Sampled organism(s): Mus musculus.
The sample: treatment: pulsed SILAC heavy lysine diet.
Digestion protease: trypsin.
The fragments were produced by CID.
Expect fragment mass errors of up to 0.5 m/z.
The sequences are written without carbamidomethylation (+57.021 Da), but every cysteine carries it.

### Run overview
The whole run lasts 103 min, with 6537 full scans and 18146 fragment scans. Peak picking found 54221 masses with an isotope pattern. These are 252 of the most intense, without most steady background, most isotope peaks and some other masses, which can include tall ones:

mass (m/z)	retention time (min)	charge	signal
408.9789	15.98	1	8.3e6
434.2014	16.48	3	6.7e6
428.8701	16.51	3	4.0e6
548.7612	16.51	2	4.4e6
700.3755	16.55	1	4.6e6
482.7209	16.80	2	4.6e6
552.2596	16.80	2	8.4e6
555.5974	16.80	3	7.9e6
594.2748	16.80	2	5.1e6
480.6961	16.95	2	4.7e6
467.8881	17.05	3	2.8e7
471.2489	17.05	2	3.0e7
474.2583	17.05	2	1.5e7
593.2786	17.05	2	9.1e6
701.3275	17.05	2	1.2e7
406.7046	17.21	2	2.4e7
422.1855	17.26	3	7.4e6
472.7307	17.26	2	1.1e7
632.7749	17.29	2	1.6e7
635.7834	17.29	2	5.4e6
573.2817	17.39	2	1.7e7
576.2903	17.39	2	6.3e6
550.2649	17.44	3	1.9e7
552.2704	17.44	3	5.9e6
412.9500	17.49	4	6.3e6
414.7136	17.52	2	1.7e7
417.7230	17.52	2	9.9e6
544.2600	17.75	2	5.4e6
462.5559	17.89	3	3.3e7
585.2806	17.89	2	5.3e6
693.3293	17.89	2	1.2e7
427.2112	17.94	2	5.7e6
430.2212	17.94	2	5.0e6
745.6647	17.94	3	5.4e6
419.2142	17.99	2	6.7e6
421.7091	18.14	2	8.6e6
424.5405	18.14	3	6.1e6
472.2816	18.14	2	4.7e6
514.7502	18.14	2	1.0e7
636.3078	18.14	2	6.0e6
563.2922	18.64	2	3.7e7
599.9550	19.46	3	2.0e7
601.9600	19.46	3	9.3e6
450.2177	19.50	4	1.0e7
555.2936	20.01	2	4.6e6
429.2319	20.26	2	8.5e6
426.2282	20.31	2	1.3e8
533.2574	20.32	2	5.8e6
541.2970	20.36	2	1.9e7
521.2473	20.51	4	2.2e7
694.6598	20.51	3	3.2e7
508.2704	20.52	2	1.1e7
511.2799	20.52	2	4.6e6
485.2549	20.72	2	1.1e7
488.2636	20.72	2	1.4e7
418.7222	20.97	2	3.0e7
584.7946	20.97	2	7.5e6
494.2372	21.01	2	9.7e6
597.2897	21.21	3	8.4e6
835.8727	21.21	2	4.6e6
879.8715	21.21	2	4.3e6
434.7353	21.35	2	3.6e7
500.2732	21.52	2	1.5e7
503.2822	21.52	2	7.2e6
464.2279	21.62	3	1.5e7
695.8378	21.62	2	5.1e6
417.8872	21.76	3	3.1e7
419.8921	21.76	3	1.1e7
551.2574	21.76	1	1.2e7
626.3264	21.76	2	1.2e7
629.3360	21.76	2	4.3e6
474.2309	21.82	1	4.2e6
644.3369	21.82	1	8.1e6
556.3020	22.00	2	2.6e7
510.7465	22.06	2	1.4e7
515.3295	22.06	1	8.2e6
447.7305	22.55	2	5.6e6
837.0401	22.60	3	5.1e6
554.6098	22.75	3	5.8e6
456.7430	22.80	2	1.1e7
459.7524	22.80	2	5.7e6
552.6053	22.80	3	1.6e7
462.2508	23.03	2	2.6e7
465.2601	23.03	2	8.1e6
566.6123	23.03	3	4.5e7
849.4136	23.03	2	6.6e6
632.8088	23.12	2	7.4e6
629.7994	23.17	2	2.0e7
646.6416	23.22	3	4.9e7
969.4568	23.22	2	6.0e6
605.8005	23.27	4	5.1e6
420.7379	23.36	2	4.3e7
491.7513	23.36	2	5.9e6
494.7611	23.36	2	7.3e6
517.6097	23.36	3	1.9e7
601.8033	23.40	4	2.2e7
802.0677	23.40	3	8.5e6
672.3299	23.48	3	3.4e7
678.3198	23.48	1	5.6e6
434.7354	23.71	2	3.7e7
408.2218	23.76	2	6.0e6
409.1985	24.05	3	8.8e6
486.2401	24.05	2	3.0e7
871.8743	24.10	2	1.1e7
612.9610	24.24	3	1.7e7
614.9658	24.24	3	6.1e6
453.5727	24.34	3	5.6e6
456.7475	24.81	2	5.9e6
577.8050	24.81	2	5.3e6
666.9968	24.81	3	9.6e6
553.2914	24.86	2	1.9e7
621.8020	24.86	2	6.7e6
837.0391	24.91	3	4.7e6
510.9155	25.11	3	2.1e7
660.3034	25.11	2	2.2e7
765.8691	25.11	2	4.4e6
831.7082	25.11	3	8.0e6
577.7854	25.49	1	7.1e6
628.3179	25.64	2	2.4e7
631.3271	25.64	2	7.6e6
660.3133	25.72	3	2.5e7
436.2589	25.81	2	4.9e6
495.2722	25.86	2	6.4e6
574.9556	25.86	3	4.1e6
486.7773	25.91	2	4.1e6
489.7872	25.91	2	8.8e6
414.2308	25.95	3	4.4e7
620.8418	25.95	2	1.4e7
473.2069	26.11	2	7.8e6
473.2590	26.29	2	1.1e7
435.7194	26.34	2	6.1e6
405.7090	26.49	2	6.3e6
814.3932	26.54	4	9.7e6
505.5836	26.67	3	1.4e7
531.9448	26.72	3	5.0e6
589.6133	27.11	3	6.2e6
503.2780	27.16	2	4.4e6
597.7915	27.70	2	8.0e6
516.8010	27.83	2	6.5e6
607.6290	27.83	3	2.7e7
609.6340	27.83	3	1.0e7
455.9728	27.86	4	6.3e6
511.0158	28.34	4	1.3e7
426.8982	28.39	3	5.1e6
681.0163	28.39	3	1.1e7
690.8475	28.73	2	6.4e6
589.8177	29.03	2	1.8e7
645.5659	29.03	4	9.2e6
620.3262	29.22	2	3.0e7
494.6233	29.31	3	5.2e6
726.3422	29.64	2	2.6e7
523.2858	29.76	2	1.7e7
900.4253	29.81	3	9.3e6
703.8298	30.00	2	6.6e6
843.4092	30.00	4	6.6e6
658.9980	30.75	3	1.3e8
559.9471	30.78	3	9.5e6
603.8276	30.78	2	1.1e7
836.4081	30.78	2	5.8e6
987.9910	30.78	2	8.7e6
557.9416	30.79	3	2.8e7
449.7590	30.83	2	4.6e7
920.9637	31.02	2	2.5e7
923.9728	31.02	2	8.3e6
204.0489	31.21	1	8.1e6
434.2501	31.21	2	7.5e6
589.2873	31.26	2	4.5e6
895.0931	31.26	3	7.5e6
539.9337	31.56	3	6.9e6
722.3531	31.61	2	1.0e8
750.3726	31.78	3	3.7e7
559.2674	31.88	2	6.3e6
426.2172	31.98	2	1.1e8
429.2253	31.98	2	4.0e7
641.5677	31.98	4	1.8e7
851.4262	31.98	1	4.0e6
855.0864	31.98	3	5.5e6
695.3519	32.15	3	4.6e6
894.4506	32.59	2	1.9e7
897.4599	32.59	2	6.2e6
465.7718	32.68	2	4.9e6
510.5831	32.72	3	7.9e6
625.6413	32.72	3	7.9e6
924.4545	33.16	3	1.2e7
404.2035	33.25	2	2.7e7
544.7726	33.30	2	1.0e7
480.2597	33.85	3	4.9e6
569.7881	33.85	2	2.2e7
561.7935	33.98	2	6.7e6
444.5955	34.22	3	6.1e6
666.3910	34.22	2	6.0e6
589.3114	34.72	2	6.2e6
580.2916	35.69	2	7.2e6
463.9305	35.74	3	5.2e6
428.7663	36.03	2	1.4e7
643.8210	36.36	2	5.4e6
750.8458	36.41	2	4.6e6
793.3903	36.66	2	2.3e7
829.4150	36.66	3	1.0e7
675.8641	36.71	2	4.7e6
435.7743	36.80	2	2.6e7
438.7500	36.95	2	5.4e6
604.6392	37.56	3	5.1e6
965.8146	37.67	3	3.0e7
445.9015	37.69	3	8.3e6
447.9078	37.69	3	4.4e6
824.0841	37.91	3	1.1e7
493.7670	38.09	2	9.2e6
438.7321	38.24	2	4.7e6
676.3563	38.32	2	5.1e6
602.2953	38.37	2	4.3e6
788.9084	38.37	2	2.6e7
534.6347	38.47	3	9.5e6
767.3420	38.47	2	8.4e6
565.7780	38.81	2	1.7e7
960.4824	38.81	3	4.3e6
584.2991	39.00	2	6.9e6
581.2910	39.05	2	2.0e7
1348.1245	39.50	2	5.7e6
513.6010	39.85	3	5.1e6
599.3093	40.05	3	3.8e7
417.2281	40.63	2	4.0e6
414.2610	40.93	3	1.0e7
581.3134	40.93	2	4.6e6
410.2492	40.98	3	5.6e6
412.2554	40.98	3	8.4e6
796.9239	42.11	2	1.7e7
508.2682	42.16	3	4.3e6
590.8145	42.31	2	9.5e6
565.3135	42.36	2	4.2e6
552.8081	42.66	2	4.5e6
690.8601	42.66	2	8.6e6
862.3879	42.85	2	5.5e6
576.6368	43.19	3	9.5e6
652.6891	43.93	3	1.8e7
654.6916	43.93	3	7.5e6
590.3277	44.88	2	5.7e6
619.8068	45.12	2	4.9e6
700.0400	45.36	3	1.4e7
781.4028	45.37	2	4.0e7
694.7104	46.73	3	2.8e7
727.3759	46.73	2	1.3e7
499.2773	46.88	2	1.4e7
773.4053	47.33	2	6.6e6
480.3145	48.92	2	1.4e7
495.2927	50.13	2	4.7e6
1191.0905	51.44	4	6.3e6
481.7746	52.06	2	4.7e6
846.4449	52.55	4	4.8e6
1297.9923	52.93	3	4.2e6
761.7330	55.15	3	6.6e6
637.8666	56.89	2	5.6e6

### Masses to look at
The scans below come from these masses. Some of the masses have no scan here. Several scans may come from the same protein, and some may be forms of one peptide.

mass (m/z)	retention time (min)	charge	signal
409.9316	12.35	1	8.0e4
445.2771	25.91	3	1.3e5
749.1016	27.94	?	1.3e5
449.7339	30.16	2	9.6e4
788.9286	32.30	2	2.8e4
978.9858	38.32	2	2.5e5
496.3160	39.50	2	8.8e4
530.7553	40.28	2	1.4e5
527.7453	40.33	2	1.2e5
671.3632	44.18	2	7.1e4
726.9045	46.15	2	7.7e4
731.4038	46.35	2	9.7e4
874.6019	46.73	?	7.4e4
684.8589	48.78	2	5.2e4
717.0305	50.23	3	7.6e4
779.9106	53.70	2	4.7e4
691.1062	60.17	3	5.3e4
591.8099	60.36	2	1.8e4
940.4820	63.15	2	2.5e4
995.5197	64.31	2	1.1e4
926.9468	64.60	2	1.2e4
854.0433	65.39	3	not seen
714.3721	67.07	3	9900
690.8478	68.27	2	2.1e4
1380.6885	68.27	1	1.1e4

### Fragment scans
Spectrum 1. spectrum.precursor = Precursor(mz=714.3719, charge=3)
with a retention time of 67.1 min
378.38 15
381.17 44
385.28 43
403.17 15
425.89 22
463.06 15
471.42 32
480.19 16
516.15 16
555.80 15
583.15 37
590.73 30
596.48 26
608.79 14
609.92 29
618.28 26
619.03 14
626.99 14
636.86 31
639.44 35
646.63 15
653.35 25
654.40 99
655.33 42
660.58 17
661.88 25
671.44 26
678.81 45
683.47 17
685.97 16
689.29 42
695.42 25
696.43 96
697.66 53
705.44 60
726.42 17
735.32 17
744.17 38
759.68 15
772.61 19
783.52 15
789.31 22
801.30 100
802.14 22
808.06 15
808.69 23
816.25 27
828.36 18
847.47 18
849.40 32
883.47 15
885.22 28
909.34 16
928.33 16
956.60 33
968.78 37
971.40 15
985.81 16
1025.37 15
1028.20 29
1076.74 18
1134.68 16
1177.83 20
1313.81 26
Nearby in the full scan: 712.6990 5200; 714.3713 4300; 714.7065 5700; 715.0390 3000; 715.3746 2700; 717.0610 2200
Labelled peaks: 654.40 -> y6, 801.30 -> y7, 1134.68 -> y10, 689.29 -> y12++, 744.17 -> b14++, 816.25 -> b16++, 783.52 -> y7-H2O, 883.47 -> y8-NH3, 661.88 -> b13-H2O++, 735.32 -> b14-H2O++, 655.33 -> y6 13C, 802.14 -> y7 13C
Proposed peptide: AVIGDHGDEIFSVFGSPFLK[Label:13C(6)]
Posterior probability: 40%
From: Carboxylesterase 1D (Ces1d, Q8VCT4), if the peptide is right

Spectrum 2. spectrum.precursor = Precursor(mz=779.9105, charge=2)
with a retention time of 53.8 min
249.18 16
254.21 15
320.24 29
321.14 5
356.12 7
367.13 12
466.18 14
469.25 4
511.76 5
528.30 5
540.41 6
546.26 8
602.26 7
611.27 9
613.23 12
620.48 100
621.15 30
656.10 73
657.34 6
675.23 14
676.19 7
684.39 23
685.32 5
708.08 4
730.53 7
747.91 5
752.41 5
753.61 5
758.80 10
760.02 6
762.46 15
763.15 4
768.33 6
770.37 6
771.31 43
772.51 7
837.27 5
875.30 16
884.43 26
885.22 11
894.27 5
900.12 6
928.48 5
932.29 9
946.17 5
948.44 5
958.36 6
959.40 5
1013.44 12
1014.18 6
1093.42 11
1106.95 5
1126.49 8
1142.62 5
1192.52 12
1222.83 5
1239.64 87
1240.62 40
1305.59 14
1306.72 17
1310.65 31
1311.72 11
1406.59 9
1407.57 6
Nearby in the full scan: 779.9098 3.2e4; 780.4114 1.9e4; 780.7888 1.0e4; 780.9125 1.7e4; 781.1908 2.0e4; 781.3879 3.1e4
Labelled peaks: 254.21 -> y2, 367.13 -> y3, 466.18 -> y4, 613.23 -> y5, 684.39 -> y6, 884.43 -> y8, 1013.44 -> y9, 1142.62 -> y10, 1239.64 -> y11, 620.48 -> y11++, 1310.65 -> y12, 656.10 -> y12++, 249.18 -> b2, 320.24 -> b3, 546.26 -> b5, 675.23 -> b6, 875.30 -> b8, 1093.42 -> b10, 1192.52 -> b11, 1305.59 -> b12, 1406.59 -> b13, 611.27 -> y11-H2O++, 528.30 -> b5-H2O, 770.37 -> b7-H2O, 928.48 -> b9-H2O, 676.19 -> b6 13C, 685.32 -> y6 13C, 1240.62 -> y11 13C, 1311.72 -> y12 13C, 1407.57 -> b13 13C
Proposed peptide: TFAPEEISAM[Oxidation]VLTK[Label:13C(6)]
Posterior probability: 99%
From: Endoplasmic reticulum chaperone BiP (Hspa5, P20029)

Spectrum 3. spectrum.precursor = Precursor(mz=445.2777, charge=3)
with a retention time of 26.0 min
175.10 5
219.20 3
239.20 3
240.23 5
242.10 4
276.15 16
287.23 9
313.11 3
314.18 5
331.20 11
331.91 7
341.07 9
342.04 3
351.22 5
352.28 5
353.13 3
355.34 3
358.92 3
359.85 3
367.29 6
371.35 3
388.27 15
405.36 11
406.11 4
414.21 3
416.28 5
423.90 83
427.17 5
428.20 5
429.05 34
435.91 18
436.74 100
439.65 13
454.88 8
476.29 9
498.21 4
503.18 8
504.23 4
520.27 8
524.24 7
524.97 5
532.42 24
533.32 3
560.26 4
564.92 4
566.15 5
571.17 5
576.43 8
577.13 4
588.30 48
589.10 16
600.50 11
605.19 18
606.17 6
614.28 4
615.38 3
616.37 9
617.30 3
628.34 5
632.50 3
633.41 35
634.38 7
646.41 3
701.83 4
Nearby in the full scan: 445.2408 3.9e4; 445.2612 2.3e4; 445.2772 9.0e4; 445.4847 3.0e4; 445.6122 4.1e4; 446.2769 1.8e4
Labelled peaks: 287.23 -> y2, 416.28 -> y3, 588.30 -> y5, 600.50 -> y11++, 406.11 -> b4, 520.27 -> b5, 633.41 -> b6, 388.27 -> b4-H2O, 503.18 -> b5-NH3, 439.65 -> precursor-H2O+++, 589.10 -> y5 13C, 634.38 -> b6 13C
Proposed peptide: K[Label:13C(6)]ATVNLLGDEK[Label:13C(6)]K[Label:13C(6)]
Posterior probability: 99%
From: Receptor expression-enhancing protein (Reep5, G3X8R0)

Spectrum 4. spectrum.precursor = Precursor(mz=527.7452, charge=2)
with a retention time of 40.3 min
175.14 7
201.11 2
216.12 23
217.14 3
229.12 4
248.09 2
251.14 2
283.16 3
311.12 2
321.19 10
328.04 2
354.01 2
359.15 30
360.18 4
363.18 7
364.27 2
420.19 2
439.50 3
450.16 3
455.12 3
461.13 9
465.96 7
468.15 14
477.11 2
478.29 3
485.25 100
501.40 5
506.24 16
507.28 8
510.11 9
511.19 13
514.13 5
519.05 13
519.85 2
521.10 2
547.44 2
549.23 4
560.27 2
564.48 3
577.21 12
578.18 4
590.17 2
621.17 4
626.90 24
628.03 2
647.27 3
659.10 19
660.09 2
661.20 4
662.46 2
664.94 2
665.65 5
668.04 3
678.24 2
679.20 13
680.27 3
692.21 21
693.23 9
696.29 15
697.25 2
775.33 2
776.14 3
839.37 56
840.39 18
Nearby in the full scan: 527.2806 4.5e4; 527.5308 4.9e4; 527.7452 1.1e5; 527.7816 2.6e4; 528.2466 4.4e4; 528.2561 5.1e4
Labelled peaks: 359.15 -> y3, 506.24 -> y4, 577.21 -> y5, 692.21 -> y6, 839.37 -> y7, 216.12 -> b2, 363.18 -> b3, 478.29 -> b4, 549.23 -> b5, 696.29 -> b6, 560.27 -> y5-NH3, 461.13 -> b4-NH3, 678.24 -> b6-H2O, 679.20 -> b6-NH3, 775.33 -> b7-H2O, 450.16 -> a4, 519.05 -> precursor-H2O++, 360.18 -> y3 13C, 364.27 -> b3 13C, 578.18 -> y5 13C, 680.27 -> b6-NH3 13C, 693.23 -> y6 13C, 697.25 -> b6 13C, 840.39 -> y7 13C
Proposed peptide: TNFDAFPDK
Posterior probability: 99%
From: Glycogen phosphorylase, muscle form (Pygm, Q9WUB3)

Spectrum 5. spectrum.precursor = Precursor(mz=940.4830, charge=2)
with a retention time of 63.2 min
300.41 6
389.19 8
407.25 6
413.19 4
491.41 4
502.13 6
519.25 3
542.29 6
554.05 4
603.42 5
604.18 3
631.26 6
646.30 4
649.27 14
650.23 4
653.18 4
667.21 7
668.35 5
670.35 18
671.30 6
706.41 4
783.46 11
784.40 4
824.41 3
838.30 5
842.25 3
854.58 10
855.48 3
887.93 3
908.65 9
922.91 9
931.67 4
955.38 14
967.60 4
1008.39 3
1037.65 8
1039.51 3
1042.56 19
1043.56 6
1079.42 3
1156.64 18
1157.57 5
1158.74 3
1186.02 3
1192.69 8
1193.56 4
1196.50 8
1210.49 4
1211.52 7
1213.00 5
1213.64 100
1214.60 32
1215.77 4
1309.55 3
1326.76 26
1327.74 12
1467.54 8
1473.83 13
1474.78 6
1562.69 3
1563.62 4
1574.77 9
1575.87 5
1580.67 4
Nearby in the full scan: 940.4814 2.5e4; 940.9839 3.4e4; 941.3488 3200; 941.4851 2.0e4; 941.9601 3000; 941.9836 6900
Labelled peaks: 413.19 -> y3, 542.29 -> y4, 670.35 -> y5, 783.46 -> y6, 854.58 -> y7, 955.38 -> y8, 1042.56 -> y9, 1156.64 -> y10, 1213.64 -> y11, 1326.76 -> y12, 1473.83 -> y13, 1574.77 -> y14, 407.25 -> b4, 667.21 -> b6, 838.30 -> b8, 1210.49 -> b12, 1467.54 -> b14, 1580.67 -> b15, 389.19 -> b4-H2O, 649.27 -> b6-H2O, 706.41 -> b7-H2O, 1008.39 -> b10-H2O, 1079.42 -> b11-H2O, 1192.69 -> b12-H2O, 1562.69 -> b15-H2O, 671.30 -> y5 13C, 784.40 -> y6 13C, 855.48 -> y7 13C, 1043.56 -> y9 13C, 1157.57 -> y10 13C, 1214.60 -> y11 13C, 1327.74 -> y12 13C, 1474.78 -> y13 13C, 1575.87 -> y14 13C
Proposed peptide: M[Oxidation]SATFIGNSTAIQELFK[Label:13C(6)]
Posterior probability: 99%
From: Tubulin beta-4B chain (Tubb4b, P68372) (or a close relative)

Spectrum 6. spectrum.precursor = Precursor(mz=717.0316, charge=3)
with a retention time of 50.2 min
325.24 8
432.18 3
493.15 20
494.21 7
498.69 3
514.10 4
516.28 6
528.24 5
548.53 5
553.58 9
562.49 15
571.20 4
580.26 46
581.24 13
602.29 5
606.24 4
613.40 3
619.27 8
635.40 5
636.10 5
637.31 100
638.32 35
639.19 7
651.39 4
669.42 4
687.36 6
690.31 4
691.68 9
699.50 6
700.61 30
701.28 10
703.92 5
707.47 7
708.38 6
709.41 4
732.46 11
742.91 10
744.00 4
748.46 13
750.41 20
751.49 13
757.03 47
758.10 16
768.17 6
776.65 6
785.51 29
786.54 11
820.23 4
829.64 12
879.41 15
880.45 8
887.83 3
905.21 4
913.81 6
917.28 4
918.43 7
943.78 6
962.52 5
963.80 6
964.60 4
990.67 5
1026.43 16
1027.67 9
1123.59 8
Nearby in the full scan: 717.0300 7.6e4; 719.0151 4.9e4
Labelled peaks: 325.24 -> y3, 493.15 -> y5, 580.26 -> y6, 637.31 -> y7, 750.41 -> y8, 879.41 -> y9, 1026.43 -> y10, 1123.59 -> b11, 562.49 -> b11++, 700.61 -> b13++, 757.03 -> b14++, 785.51 -> b15++, 619.27 -> y7-H2O, 732.46 -> y8-H2O, 494.21 -> y5 13C, 581.24 -> y6 13C, 638.32 -> y7 13C, 751.49 -> y8 13C, 880.45 -> y9 13C
Proposed peptide: SSNAGHQGVWVFEIGSPATAK[Label:13C(6)]
Posterior probability: 90%
From: Nidogen-1 (Nid1, P10493)

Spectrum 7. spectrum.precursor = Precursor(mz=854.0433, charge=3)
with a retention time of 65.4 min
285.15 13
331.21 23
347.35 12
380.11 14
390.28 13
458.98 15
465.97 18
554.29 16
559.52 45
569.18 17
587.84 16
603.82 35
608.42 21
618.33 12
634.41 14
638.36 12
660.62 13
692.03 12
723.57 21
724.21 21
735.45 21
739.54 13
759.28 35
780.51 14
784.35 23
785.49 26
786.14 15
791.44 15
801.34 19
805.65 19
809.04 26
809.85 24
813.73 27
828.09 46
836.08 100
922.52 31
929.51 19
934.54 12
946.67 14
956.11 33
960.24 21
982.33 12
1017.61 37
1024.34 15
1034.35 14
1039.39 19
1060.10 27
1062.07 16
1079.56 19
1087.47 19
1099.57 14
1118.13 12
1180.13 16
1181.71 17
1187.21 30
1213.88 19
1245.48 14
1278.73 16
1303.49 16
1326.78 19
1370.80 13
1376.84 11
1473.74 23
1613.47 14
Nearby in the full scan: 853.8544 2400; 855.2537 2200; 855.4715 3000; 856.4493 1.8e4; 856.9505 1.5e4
Labelled peaks: none made
Proposed peptide: unknown

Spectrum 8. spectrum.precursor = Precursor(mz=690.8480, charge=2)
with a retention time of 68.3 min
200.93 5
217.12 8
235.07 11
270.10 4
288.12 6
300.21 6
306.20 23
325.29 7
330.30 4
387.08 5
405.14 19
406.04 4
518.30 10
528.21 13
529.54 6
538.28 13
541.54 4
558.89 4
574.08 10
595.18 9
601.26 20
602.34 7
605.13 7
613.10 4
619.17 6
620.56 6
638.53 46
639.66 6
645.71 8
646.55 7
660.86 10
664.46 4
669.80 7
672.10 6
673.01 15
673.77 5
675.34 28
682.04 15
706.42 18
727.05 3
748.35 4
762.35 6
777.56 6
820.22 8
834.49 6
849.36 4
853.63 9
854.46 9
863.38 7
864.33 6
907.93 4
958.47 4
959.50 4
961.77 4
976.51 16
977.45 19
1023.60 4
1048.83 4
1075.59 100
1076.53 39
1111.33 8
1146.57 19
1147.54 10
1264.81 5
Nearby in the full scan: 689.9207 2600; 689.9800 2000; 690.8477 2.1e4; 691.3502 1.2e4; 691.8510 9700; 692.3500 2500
Labelled peaks: 235.07 -> y2, 306.20 -> y3, 405.14 -> y4, 518.30 -> y5, 706.42 -> y7, 853.63 -> y8, 270.10 -> b3, 528.21 -> b5, 675.34 -> b6, 762.35 -> b7, 863.38 -> b8, 976.51 -> b9, 1075.59 -> b10, 1146.57 -> b11, 217.12 -> y2-H2O, 288.12 -> y3-H2O, 601.26 -> y6-H2O, 958.47 -> b9-H2O, 682.04 -> precursor-H2O++, 406.04 -> y4 13C, 602.34 -> y6-H2O 13C, 1076.53 -> b10 13C, 1147.54 -> b11 13C
Proposed peptide: IGVEEFSTLVAES
Posterior probability: 99%
From: Parvalbumin alpha (Pvalb, P32848)

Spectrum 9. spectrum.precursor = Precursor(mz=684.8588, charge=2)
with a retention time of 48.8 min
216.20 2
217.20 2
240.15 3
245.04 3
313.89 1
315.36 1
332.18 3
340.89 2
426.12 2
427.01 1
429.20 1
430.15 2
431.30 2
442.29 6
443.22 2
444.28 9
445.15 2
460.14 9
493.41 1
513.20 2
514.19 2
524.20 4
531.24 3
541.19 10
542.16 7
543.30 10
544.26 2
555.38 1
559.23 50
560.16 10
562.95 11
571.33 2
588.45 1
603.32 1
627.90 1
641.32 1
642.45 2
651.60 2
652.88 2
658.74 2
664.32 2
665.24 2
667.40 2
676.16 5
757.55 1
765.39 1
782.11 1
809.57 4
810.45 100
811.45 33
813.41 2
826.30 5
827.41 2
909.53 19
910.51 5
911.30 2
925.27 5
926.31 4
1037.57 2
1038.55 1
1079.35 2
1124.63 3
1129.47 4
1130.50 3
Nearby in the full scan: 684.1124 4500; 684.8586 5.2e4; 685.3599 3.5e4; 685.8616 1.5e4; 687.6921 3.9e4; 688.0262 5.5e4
Labelled peaks: 240.15 -> y2, 444.28 -> y4, 543.30 -> y5, 642.45 -> y6, 810.45 -> y8, 909.53 -> y9, 1124.63 -> y11, 562.95 -> y11++, 245.04 -> b2, 332.18 -> b3, 460.14 -> b4, 559.23 -> b5, 826.30 -> b8, 1129.47 -> b11, 541.19 -> b5-H2O, 217.20 -> a2, 531.24 -> a5, 445.15 -> y4 13C, 544.26 -> y5 13C, 560.16 -> b5 13C, 811.45 -> y8 13C, 827.41 -> b8 13C, 910.51 -> y9 13C, 1130.50 -> b11 13C
Proposed peptide: DESQVPAVVGFSK[Label:13C(6)]
Posterior probability: 99%
From: Nidogen-1 (Nid1, P10493)

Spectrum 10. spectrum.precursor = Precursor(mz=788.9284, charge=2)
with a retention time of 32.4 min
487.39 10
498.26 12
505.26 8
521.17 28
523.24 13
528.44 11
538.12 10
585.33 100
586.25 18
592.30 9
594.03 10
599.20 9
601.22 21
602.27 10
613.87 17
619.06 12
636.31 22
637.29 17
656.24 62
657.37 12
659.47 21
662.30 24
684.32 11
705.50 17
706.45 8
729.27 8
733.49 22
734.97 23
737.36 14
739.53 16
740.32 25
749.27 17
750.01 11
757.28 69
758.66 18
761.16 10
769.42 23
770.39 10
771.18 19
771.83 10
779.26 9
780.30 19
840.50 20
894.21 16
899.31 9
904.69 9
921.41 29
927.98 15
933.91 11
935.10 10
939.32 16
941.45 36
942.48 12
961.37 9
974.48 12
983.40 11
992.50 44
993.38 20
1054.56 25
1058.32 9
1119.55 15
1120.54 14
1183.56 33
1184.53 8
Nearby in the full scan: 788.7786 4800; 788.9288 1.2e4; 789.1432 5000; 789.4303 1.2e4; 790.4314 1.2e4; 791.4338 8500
Labelled peaks: 585.33 -> y5, 656.24 -> y6, 769.42 -> y7, 840.50 -> y8, 941.45 -> y9, 1054.56 -> y10, 1183.56 -> y11, 592.30 -> y11++, 659.47 -> y12++, 523.24 -> b4, 636.31 -> b5, 737.36 -> b6, 921.41 -> b8, 992.50 -> b9, 505.26 -> b4-H2O, 974.48 -> b9-H2O, 586.25 -> y5 13C, 657.37 -> y6 13C, 770.39 -> y7 13C, 942.48 -> y9 13C, 993.38 -> b9 13C, 1184.53 -> y11 13C
Proposed peptide: MQK[Label:13C(6)]EITALAPSTM[Oxidation]K[Label:13C(6)]
Posterior probability: 70%
Competing matches: MQK[Label:13C(6)]EITALAP[Oxidation]STMK[Label:13C(6)] (confidence 30%)
These differ only in where the modification sits.
From: Actin, alpha skeletal muscle (Acta1, P68134) (or a close relative)

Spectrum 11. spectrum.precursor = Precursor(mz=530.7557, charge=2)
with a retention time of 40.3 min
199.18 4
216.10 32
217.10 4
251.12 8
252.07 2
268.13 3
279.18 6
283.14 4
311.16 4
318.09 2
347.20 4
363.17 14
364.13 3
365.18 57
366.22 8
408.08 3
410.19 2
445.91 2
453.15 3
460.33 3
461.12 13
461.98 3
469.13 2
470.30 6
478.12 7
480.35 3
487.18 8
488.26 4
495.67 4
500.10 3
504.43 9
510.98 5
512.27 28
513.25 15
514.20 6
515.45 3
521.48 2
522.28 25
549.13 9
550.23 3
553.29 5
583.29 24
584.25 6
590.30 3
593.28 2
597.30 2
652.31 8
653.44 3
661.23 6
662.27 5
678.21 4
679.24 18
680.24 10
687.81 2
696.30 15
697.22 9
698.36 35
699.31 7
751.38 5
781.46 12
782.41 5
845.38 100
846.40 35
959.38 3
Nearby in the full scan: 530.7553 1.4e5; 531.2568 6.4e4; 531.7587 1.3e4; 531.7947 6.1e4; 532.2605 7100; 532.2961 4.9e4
Against scan 4, the neutral mass is about 6.02 Da heavier. The peaks in common include scan 4's b2, b3, b4, b5 and b6. Shifted by that mass: scan 4's y3 to 365.18, y4 to 512.27, y5 to 583.29, y6 to 698.36, y7 to 845.38.
Labelled peaks: 268.13 -> y2, 365.18 -> y3, 512.27 -> y4, 583.29 -> y5, 698.36 -> y6, 845.38 -> y7, 959.38 -> y8, 216.10 -> b2, 363.17 -> b3, 478.12 -> b4, 549.13 -> b5, 696.30 -> b6, 251.12 -> y2-NH3, 347.20 -> y3-H2O, 199.18 -> b2-NH3, 461.12 -> b4-NH3, 678.21 -> b6-H2O, 679.24 -> b6-NH3, 364.13 -> b3 13C, 366.22 -> y3 13C, 461.98 -> b4-NH3 13C, 550.23 -> b5 13C, 584.25 -> y5 13C, 680.24 -> b6-NH3 13C, 699.31 -> y6 13C, 846.40 -> y7 13C
Proposed peptide: TNFDAFPDK[Label:13C(6)]
Posterior probability: 99%
From: Glycogen phosphorylase, muscle form (Pygm, Q9WUB3)

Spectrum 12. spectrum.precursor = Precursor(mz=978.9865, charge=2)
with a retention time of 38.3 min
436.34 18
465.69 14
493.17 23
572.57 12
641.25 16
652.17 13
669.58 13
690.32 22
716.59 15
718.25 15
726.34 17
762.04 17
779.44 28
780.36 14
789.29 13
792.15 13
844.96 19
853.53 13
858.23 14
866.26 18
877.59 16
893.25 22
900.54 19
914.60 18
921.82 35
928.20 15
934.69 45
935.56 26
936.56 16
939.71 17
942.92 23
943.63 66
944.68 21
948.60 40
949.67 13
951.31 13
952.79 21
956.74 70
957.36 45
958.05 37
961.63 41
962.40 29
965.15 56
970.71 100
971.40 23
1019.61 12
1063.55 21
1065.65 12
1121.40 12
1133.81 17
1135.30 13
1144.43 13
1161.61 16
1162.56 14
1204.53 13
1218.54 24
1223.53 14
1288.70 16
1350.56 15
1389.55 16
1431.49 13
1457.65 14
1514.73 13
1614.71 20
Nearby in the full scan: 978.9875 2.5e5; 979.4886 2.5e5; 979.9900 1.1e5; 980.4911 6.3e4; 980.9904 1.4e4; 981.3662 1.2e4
Labelled peaks: none made
Proposed peptide: no confident match

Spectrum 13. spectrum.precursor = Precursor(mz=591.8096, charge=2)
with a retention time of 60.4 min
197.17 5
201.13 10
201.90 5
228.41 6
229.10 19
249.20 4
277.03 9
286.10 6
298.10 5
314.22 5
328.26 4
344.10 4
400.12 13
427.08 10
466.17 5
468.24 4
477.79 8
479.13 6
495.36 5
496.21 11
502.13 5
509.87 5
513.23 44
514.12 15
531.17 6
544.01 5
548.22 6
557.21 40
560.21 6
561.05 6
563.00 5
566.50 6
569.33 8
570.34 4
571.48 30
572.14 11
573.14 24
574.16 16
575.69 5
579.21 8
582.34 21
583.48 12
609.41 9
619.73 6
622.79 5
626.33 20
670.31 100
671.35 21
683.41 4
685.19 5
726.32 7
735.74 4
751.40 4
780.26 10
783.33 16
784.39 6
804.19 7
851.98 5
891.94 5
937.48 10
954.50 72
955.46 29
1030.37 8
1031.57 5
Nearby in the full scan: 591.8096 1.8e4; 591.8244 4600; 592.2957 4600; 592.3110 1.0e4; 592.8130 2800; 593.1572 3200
Labelled peaks: 557.21 -> y5, 670.31 -> y6, 783.33 -> y7, 954.50 -> y9, 477.79 -> y9++, 229.10 -> b2, 286.10 -> b3, 400.12 -> b4, 513.23 -> b5, 626.33 -> b6, 1030.37 -> b10, 937.48 -> y9-NH3, 496.21 -> b5-NH3, 201.13 -> a2, 514.12 -> b5 13C, 671.35 -> y6 13C, 784.39 -> y7 13C, 955.46 -> y9 13C
Proposed peptide: DIGNIISDAMK[Label:13C(6)]
Posterior probability: 99%
From: 60 kDa heat shock protein, mitochondrial (Hspd1, P63038)

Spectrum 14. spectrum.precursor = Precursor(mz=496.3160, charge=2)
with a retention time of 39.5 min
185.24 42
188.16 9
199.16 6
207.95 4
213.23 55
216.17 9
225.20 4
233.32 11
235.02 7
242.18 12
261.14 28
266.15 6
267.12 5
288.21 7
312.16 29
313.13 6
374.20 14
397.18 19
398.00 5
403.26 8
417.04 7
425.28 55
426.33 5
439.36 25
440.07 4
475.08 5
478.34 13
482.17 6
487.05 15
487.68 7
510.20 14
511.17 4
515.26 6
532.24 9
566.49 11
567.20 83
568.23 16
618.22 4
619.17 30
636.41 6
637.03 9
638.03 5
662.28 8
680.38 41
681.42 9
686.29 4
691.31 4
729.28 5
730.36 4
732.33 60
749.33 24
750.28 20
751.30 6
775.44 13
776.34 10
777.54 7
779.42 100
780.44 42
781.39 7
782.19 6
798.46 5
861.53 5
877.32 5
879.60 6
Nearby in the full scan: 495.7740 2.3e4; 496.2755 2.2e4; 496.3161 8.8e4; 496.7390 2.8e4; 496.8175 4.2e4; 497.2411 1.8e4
Labelled peaks: 510.20 -> y6, 567.20 -> y7, 680.38 -> y8, 779.42 -> y9, 213.23 -> b2, 312.16 -> b3, 425.28 -> b4, 482.17 -> b5, 662.28 -> y8-H2O, 861.53 -> y10-NH3, 185.24 -> a2, 397.18 -> a4, 426.33 -> b4 13C, 511.17 -> y6 13C, 568.23 -> y7 13C, 681.42 -> y8 13C, 780.44 -> y9 13C
Proposed peptide: LVVLGSGGVGK[Label:13C(6)]
Posterior probability: 50%
Competing matches: LVVIGSGGVGK[Label:13C(6)] (confidence 50%)
Leucine and isoleucine cannot be told apart here.
From: Ras-related protein Rap-1A (Rap1a, P62835) (or a close relative)

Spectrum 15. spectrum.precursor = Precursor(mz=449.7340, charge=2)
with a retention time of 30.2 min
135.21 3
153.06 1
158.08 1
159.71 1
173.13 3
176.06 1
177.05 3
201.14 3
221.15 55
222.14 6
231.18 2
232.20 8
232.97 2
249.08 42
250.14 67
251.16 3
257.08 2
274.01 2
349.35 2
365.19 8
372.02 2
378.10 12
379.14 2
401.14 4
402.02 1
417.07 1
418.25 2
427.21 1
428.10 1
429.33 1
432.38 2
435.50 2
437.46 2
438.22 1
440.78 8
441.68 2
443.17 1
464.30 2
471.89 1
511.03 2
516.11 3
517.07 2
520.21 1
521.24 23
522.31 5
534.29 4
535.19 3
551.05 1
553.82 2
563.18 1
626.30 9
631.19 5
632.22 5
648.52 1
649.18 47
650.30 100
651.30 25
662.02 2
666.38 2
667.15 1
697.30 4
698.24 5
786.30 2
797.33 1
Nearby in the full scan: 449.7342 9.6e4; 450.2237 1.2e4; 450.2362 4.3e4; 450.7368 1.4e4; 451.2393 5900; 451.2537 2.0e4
Labelled peaks: 250.14 -> y2, 365.19 -> y3, 521.24 -> y5, 650.30 -> y6, 249.08 -> b2, 378.10 -> b3, 534.29 -> b5, 649.18 -> b6, 232.20 -> y2-H2O, 516.11 -> b5-H2O, 631.19 -> b6-H2O, 221.15 -> a2, 440.78 -> precursor-H2O++, 379.14 -> b3 13C, 522.31 -> y5 13C, 651.30 -> y6 13C
Proposed peptide: TFEGVDPK[Label:13C(6)]
Posterior probability: 99%
From: Rab GDP dissociation inhibitor beta (Gdi2, Q61598)

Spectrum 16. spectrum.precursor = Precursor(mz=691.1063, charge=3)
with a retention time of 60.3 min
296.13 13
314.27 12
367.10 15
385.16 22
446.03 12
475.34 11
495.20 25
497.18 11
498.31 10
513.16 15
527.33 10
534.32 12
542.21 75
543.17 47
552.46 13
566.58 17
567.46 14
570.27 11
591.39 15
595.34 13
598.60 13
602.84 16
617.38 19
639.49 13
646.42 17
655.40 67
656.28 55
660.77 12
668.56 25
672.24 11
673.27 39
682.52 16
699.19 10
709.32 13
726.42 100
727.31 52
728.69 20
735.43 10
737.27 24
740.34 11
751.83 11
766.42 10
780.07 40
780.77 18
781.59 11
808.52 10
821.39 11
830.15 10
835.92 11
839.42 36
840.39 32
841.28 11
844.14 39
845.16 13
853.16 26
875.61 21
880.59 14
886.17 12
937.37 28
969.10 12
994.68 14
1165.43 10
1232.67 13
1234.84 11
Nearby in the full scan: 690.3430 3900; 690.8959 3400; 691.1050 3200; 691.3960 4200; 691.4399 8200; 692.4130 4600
Labelled peaks: 497.18 -> y4, 1232.67 -> y11, 617.38 -> y11++, 751.83 -> y14++, 780.07 -> y15++, 844.14 -> y16++, 314.27 -> b3, 385.16 -> b4, 513.16 -> b5, 570.27 -> b6, 726.42 -> b8, 839.42 -> b9, 646.42 -> b13++, 296.13 -> b3-H2O, 495.20 -> b5-H2O, 821.39 -> b9-H2O, 673.27 -> y12++ or b14-H2O++, 709.32 -> y6 or b8-NH3, 727.31 -> b8 13C
Proposed peptide: VTIAQGGVLPNIQAVLLPK[Label:13C(6)]K[Label:13C(6)]
Posterior probability: 90%
From: Histone H2A type 2-A (Hist2h2aa1, Q6GSS7) (or a close relative)

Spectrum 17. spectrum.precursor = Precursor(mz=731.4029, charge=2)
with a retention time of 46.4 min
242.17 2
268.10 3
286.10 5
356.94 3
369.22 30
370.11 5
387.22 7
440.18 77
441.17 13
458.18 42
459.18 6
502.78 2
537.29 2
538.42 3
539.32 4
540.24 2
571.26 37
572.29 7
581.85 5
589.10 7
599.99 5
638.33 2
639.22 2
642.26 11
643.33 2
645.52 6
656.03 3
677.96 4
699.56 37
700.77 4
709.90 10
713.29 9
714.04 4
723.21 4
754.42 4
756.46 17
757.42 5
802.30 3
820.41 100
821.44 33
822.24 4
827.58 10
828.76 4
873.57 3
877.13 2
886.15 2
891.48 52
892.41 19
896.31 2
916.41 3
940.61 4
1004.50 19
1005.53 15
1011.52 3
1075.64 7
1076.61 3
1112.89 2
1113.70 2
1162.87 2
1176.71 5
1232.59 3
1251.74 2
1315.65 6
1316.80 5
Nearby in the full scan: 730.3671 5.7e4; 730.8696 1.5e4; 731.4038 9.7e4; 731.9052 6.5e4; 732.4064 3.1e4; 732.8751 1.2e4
Labelled peaks: 820.41 -> y7, 891.48 -> y8, 1004.50 -> y9, 502.78 -> y9++, 1075.64 -> y10, 538.42 -> y10++, 1176.71 -> y11, 645.52 -> y12++, 286.10 -> b2, 387.22 -> b3, 458.18 -> b4, 571.26 -> b5, 642.26 -> b6, 1315.65 -> b12, 242.17 -> y2-H2O, 268.10 -> b2-H2O, 369.22 -> b3-H2O, 440.18 -> b4-H2O, 370.11 -> b3-H2O 13C, 441.17 -> b4-H2O 13C, 459.18 -> b4 13C, 572.29 -> b5 13C, 643.33 -> b6 13C, 821.44 -> y7 13C, 892.41 -> y8 13C, 1005.53 -> y9 13C, 1076.61 -> y10 13C, 1316.80 -> b12 13C
Proposed peptide: [Carbamyl]-EITALAPSTM[Oxidation]KIK
Posterior probability: 80%
Competing matches: [Carbamyl]-EITALAP[Oxidation]STMKIK (confidence 10%)
These differ only in where the modification sits.
From: Actin, alpha skeletal muscle (Acta1, P68134) (or a close relative)

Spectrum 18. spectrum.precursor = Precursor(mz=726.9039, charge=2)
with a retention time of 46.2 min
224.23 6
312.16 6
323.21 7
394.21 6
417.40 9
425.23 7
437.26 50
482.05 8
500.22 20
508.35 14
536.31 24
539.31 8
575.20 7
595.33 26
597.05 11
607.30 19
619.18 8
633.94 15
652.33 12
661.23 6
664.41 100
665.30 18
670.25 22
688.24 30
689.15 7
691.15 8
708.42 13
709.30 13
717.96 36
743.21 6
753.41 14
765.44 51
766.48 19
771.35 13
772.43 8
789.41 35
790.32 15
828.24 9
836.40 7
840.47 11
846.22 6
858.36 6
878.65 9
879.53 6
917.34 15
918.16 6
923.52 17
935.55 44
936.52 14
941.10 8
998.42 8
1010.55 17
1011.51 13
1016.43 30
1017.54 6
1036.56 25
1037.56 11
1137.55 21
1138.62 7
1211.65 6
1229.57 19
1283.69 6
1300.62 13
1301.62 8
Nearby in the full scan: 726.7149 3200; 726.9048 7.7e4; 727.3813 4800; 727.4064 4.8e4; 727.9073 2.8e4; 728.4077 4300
Labelled peaks: 224.23 -> y2, 323.21 -> y3, 437.26 -> y4, 536.31 -> y5, 607.30 -> y6, 664.41 -> y7, 765.44 -> y8, 935.55 -> y10, 1036.56 -> y11, 1137.55 -> y12, 575.20 -> b6, 688.24 -> b7, 789.41 -> b8, 917.34 -> b10, 1016.43 -> b11, 1229.57 -> b13, 1300.62 -> b14, 500.22 -> b5-H2O, 670.25 -> b7-H2O, 771.35 -> b8-H2O, 998.42 -> b11-H2O, 1211.65 -> b13-H2O, 1283.69 -> b14-NH3, 717.96 -> precursor-H2O++, 665.30 -> y7 13C, 689.15 -> b7 13C, 766.48 -> y8 13C, 772.43 -> b8-H2O 13C, 790.32 -> b8 13C, 918.16 -> b10 13C, 936.52 -> y10 13C, 1017.54 -> b11 13C, 1037.56 -> y11 13C, 1138.62 -> y12 13C, 1301.62 -> b14 13C
Proposed peptide: DTVTTGLTGAVNVAK[Label:13C(6)]
Posterior probability: 99%
From: Perilipin-4 (Plin4, O88492)

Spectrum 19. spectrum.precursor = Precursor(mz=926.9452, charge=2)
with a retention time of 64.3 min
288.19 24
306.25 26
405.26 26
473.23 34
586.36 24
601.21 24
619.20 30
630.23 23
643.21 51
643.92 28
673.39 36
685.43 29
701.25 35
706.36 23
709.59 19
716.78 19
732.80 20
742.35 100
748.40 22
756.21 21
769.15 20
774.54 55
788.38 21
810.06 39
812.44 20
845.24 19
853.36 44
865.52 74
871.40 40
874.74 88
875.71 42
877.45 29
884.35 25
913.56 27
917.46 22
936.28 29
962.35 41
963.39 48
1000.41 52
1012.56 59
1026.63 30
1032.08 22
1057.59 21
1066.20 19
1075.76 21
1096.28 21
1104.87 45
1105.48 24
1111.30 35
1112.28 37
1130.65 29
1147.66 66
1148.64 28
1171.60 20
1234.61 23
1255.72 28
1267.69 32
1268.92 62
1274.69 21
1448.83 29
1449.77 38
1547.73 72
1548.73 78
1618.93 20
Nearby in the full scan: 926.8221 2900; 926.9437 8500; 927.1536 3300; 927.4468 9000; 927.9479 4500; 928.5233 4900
Relative to scan 8, the neutral mass is about 472.19 Da heavier. Shared peaks include that scan's y3, y4, y7 and y8. Shifted by that mass: scan 8's b3 to 742.35 (b8 here), b5 to 1000.41 (b10 here), b7 to 1234.61 (b12 here), b10 to 1547.73 (b15 here).
Labelled peaks: 306.25 -> y3, 405.26 -> y4, 619.20 -> y6, 706.36 -> y7, 853.36 -> y8, 1111.30 -> y10, 1267.69 -> y12, 473.23 -> b5, 586.36 -> b6, 643.21 -> b7, 742.35 -> b8, 871.40 -> b9, 1000.41 -> b10, 1234.61 -> b12, 1547.73 -> b15, 810.06 -> b16++, 601.21 -> y6-H2O, 288.19 -> b3 or y3-H2O, 774.54 -> b15++ or y15-H2O++
Proposed peptide: DGDGKIGVEEFSTLVAES
Posterior probability: 99%
From: Parvalbumin alpha (Pvalb, P32848)

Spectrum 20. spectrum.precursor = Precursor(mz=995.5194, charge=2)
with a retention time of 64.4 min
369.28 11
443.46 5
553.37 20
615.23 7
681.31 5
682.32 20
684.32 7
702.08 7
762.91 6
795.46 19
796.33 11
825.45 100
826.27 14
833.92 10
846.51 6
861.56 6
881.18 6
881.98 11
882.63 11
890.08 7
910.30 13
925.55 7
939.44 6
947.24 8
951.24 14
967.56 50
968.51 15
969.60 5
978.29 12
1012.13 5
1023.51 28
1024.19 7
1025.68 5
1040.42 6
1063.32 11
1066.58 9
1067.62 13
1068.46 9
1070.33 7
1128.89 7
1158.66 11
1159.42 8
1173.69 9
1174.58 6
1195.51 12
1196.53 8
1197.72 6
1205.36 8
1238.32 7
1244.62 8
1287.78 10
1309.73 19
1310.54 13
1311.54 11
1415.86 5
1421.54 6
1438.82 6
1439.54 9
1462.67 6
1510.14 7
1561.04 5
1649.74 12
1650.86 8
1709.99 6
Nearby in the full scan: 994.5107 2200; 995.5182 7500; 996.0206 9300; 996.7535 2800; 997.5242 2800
Labelled peaks: 369.28 -> y3, 553.37 -> y5, 682.32 -> y6, 795.46 -> y7, 910.30 -> y8, 967.56 -> y9, 1066.58 -> y10, 1309.73 -> y12, 1438.82 -> y13, 681.31 -> b6, 1023.51 -> b9, 1195.51 -> b11, 1421.54 -> y13-NH3, 968.51 -> y9 13C, 1196.53 -> b11 13C, 1310.54 -> y12 13C
Proposed peptide: VELPLEDQVGDLEALSEK[Label:13C(6)]
Posterior probability: 99%
From: A-kinase anchor protein 12 (Akap12, Q9WTQ5)

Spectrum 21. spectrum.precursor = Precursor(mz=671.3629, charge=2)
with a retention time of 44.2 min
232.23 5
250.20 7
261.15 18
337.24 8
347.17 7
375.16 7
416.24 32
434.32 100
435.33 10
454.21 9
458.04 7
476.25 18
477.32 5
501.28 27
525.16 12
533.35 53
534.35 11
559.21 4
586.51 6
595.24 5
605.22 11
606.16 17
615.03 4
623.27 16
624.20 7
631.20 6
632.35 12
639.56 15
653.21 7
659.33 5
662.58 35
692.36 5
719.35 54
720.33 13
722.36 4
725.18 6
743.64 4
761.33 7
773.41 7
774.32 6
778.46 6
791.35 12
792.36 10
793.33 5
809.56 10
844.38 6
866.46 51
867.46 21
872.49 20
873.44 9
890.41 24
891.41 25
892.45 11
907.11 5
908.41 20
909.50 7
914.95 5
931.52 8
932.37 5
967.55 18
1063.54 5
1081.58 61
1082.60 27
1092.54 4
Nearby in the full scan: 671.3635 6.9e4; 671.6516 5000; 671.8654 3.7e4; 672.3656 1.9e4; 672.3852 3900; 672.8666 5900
Labelled peaks: 250.20 -> y2, 337.24 -> y3, 434.32 -> y4, 533.35 -> y5, 632.35 -> y6, 719.35 -> y7, 866.46 -> y8, 967.55 -> y9, 1081.58 -> y10, 261.15 -> b2, 375.16 -> b3, 476.25 -> b4, 623.27 -> b5, 908.41 -> b8, 1092.54 -> b10, 232.23 -> y2-H2O, 416.24 -> y4-H2O, 1063.54 -> y10-H2O, 605.22 -> b5-H2O, 606.16 -> b5-NH3, 692.36 -> b6-H2O, 791.35 -> b7-H2O, 890.41 -> b8-H2O, 891.41 -> b8-NH3, 347.17 -> a3, 595.24 -> a5, 662.58 -> precursor-H2O++, 435.33 -> y4 13C, 477.32 -> b4 13C, 534.35 -> y5 13C, 624.20 -> b5 13C, 720.33 -> y7 13C, 867.46 -> y8 13C, 892.45 -> b8-NH3 13C, 909.50 -> b8 13C, 1082.60 -> y10 13C
Proposed peptide: IM[Oxidation]NTFSVVPSPK[Label:13C(6)]
Posterior probability: 99%
From: Tubulin beta-4B chain (Tubb4b, P68372) (or a close relative)

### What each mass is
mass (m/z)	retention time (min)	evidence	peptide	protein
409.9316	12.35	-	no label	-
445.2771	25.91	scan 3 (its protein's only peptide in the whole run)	K[Label:13C(6)]ATVNLLGDEK[Label:13C(6)]K[Label:13C(6)]	Reep5 (rests on one peptide)
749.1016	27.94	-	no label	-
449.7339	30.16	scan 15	TFEGVDPK[Label:13C(6)]	Gdi2
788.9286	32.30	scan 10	MQK[Label:13C(6)]EITALAPSTM[Oxidation]K[Label:13C(6)] (site uncertain)	Acta1 (or a close relative)
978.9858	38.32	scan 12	no label	-
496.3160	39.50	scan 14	LVVLGSGGVGK[Label:13C(6)] (I or L uncertain)	Rap1a (or a close relative)
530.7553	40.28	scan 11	TNFDAFPDK[Label:13C(6)]	Pygm
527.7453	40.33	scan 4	TNFDAFPDK	Pygm
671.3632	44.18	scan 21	IM[Oxidation]NTFSVVPSPK[Label:13C(6)]	Tubb4b (or a close relative)
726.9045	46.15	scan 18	DTVTTGLTGAVNVAK[Label:13C(6)]	Plin4
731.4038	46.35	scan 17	[Carbamyl]-EITALAPSTM[Oxidation]KIK (site uncertain)	Acta1 (or a close relative)
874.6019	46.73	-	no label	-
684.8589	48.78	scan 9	DESQVPAVVGFSK[Label:13C(6)]	Nid1
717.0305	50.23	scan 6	SSNAGHQGVWVFEIGSPATAK[Label:13C(6)]	Nid1
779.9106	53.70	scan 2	TFAPEEISAM[Oxidation]VLTK[Label:13C(6)]	Hspa5
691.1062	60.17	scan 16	VTIAQGGVLPNIQAVLLPK[Label:13C(6)]K[Label:13C(6)]	Hist2h2aa1 (or a close relative)
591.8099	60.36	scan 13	DIGNIISDAMK[Label:13C(6)]	Hspd1
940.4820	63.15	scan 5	M[Oxidation]SATFIGNSTAIQELFK[Label:13C(6)]	Tubb4b (or a close relative)
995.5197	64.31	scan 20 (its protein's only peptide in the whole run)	VELPLEDQVGDLEALSEK[Label:13C(6)]	Akap12 (rests on one peptide)
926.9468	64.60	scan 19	DGDGKIGVEEFSTLVAES	Pvalb
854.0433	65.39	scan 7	no label	-
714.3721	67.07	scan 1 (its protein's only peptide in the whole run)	AVIGDHGDEIFSVFGSPFLK[Label:13C(6)] (only a guess)	Ces1d, if the peptide is right (rests on one peptide)
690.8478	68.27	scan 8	IGVEEFSTLVAES	Pvalb
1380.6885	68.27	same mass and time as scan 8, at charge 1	IGVEEFSTLVAES	Pvalb

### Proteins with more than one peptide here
- Scans 5 and 21: 2 peptides of Tubulin beta-4B chain (Tubb4b, P68372). These scans cover residues 163-174 and 363-379 of its 445 residues. Each could also come from a close relative.
- Scans 6 and 9: 2 peptides of Nidogen-1 (Nid1, P10493). These scans cover residues 211-223 and 252-272 of its 1245 residues.
- Scans 8 and 19: 2 peptides of Parvalbumin alpha (Pvalb, P32848). These scans cover residues 93-110 of its 110 residues.
- Scans 10 and 17: 2 peptides of Actin, alpha skeletal muscle (Acta1, P68134). These scans cover residues 315-330 of its 377 residues. Each could also come from a close relative.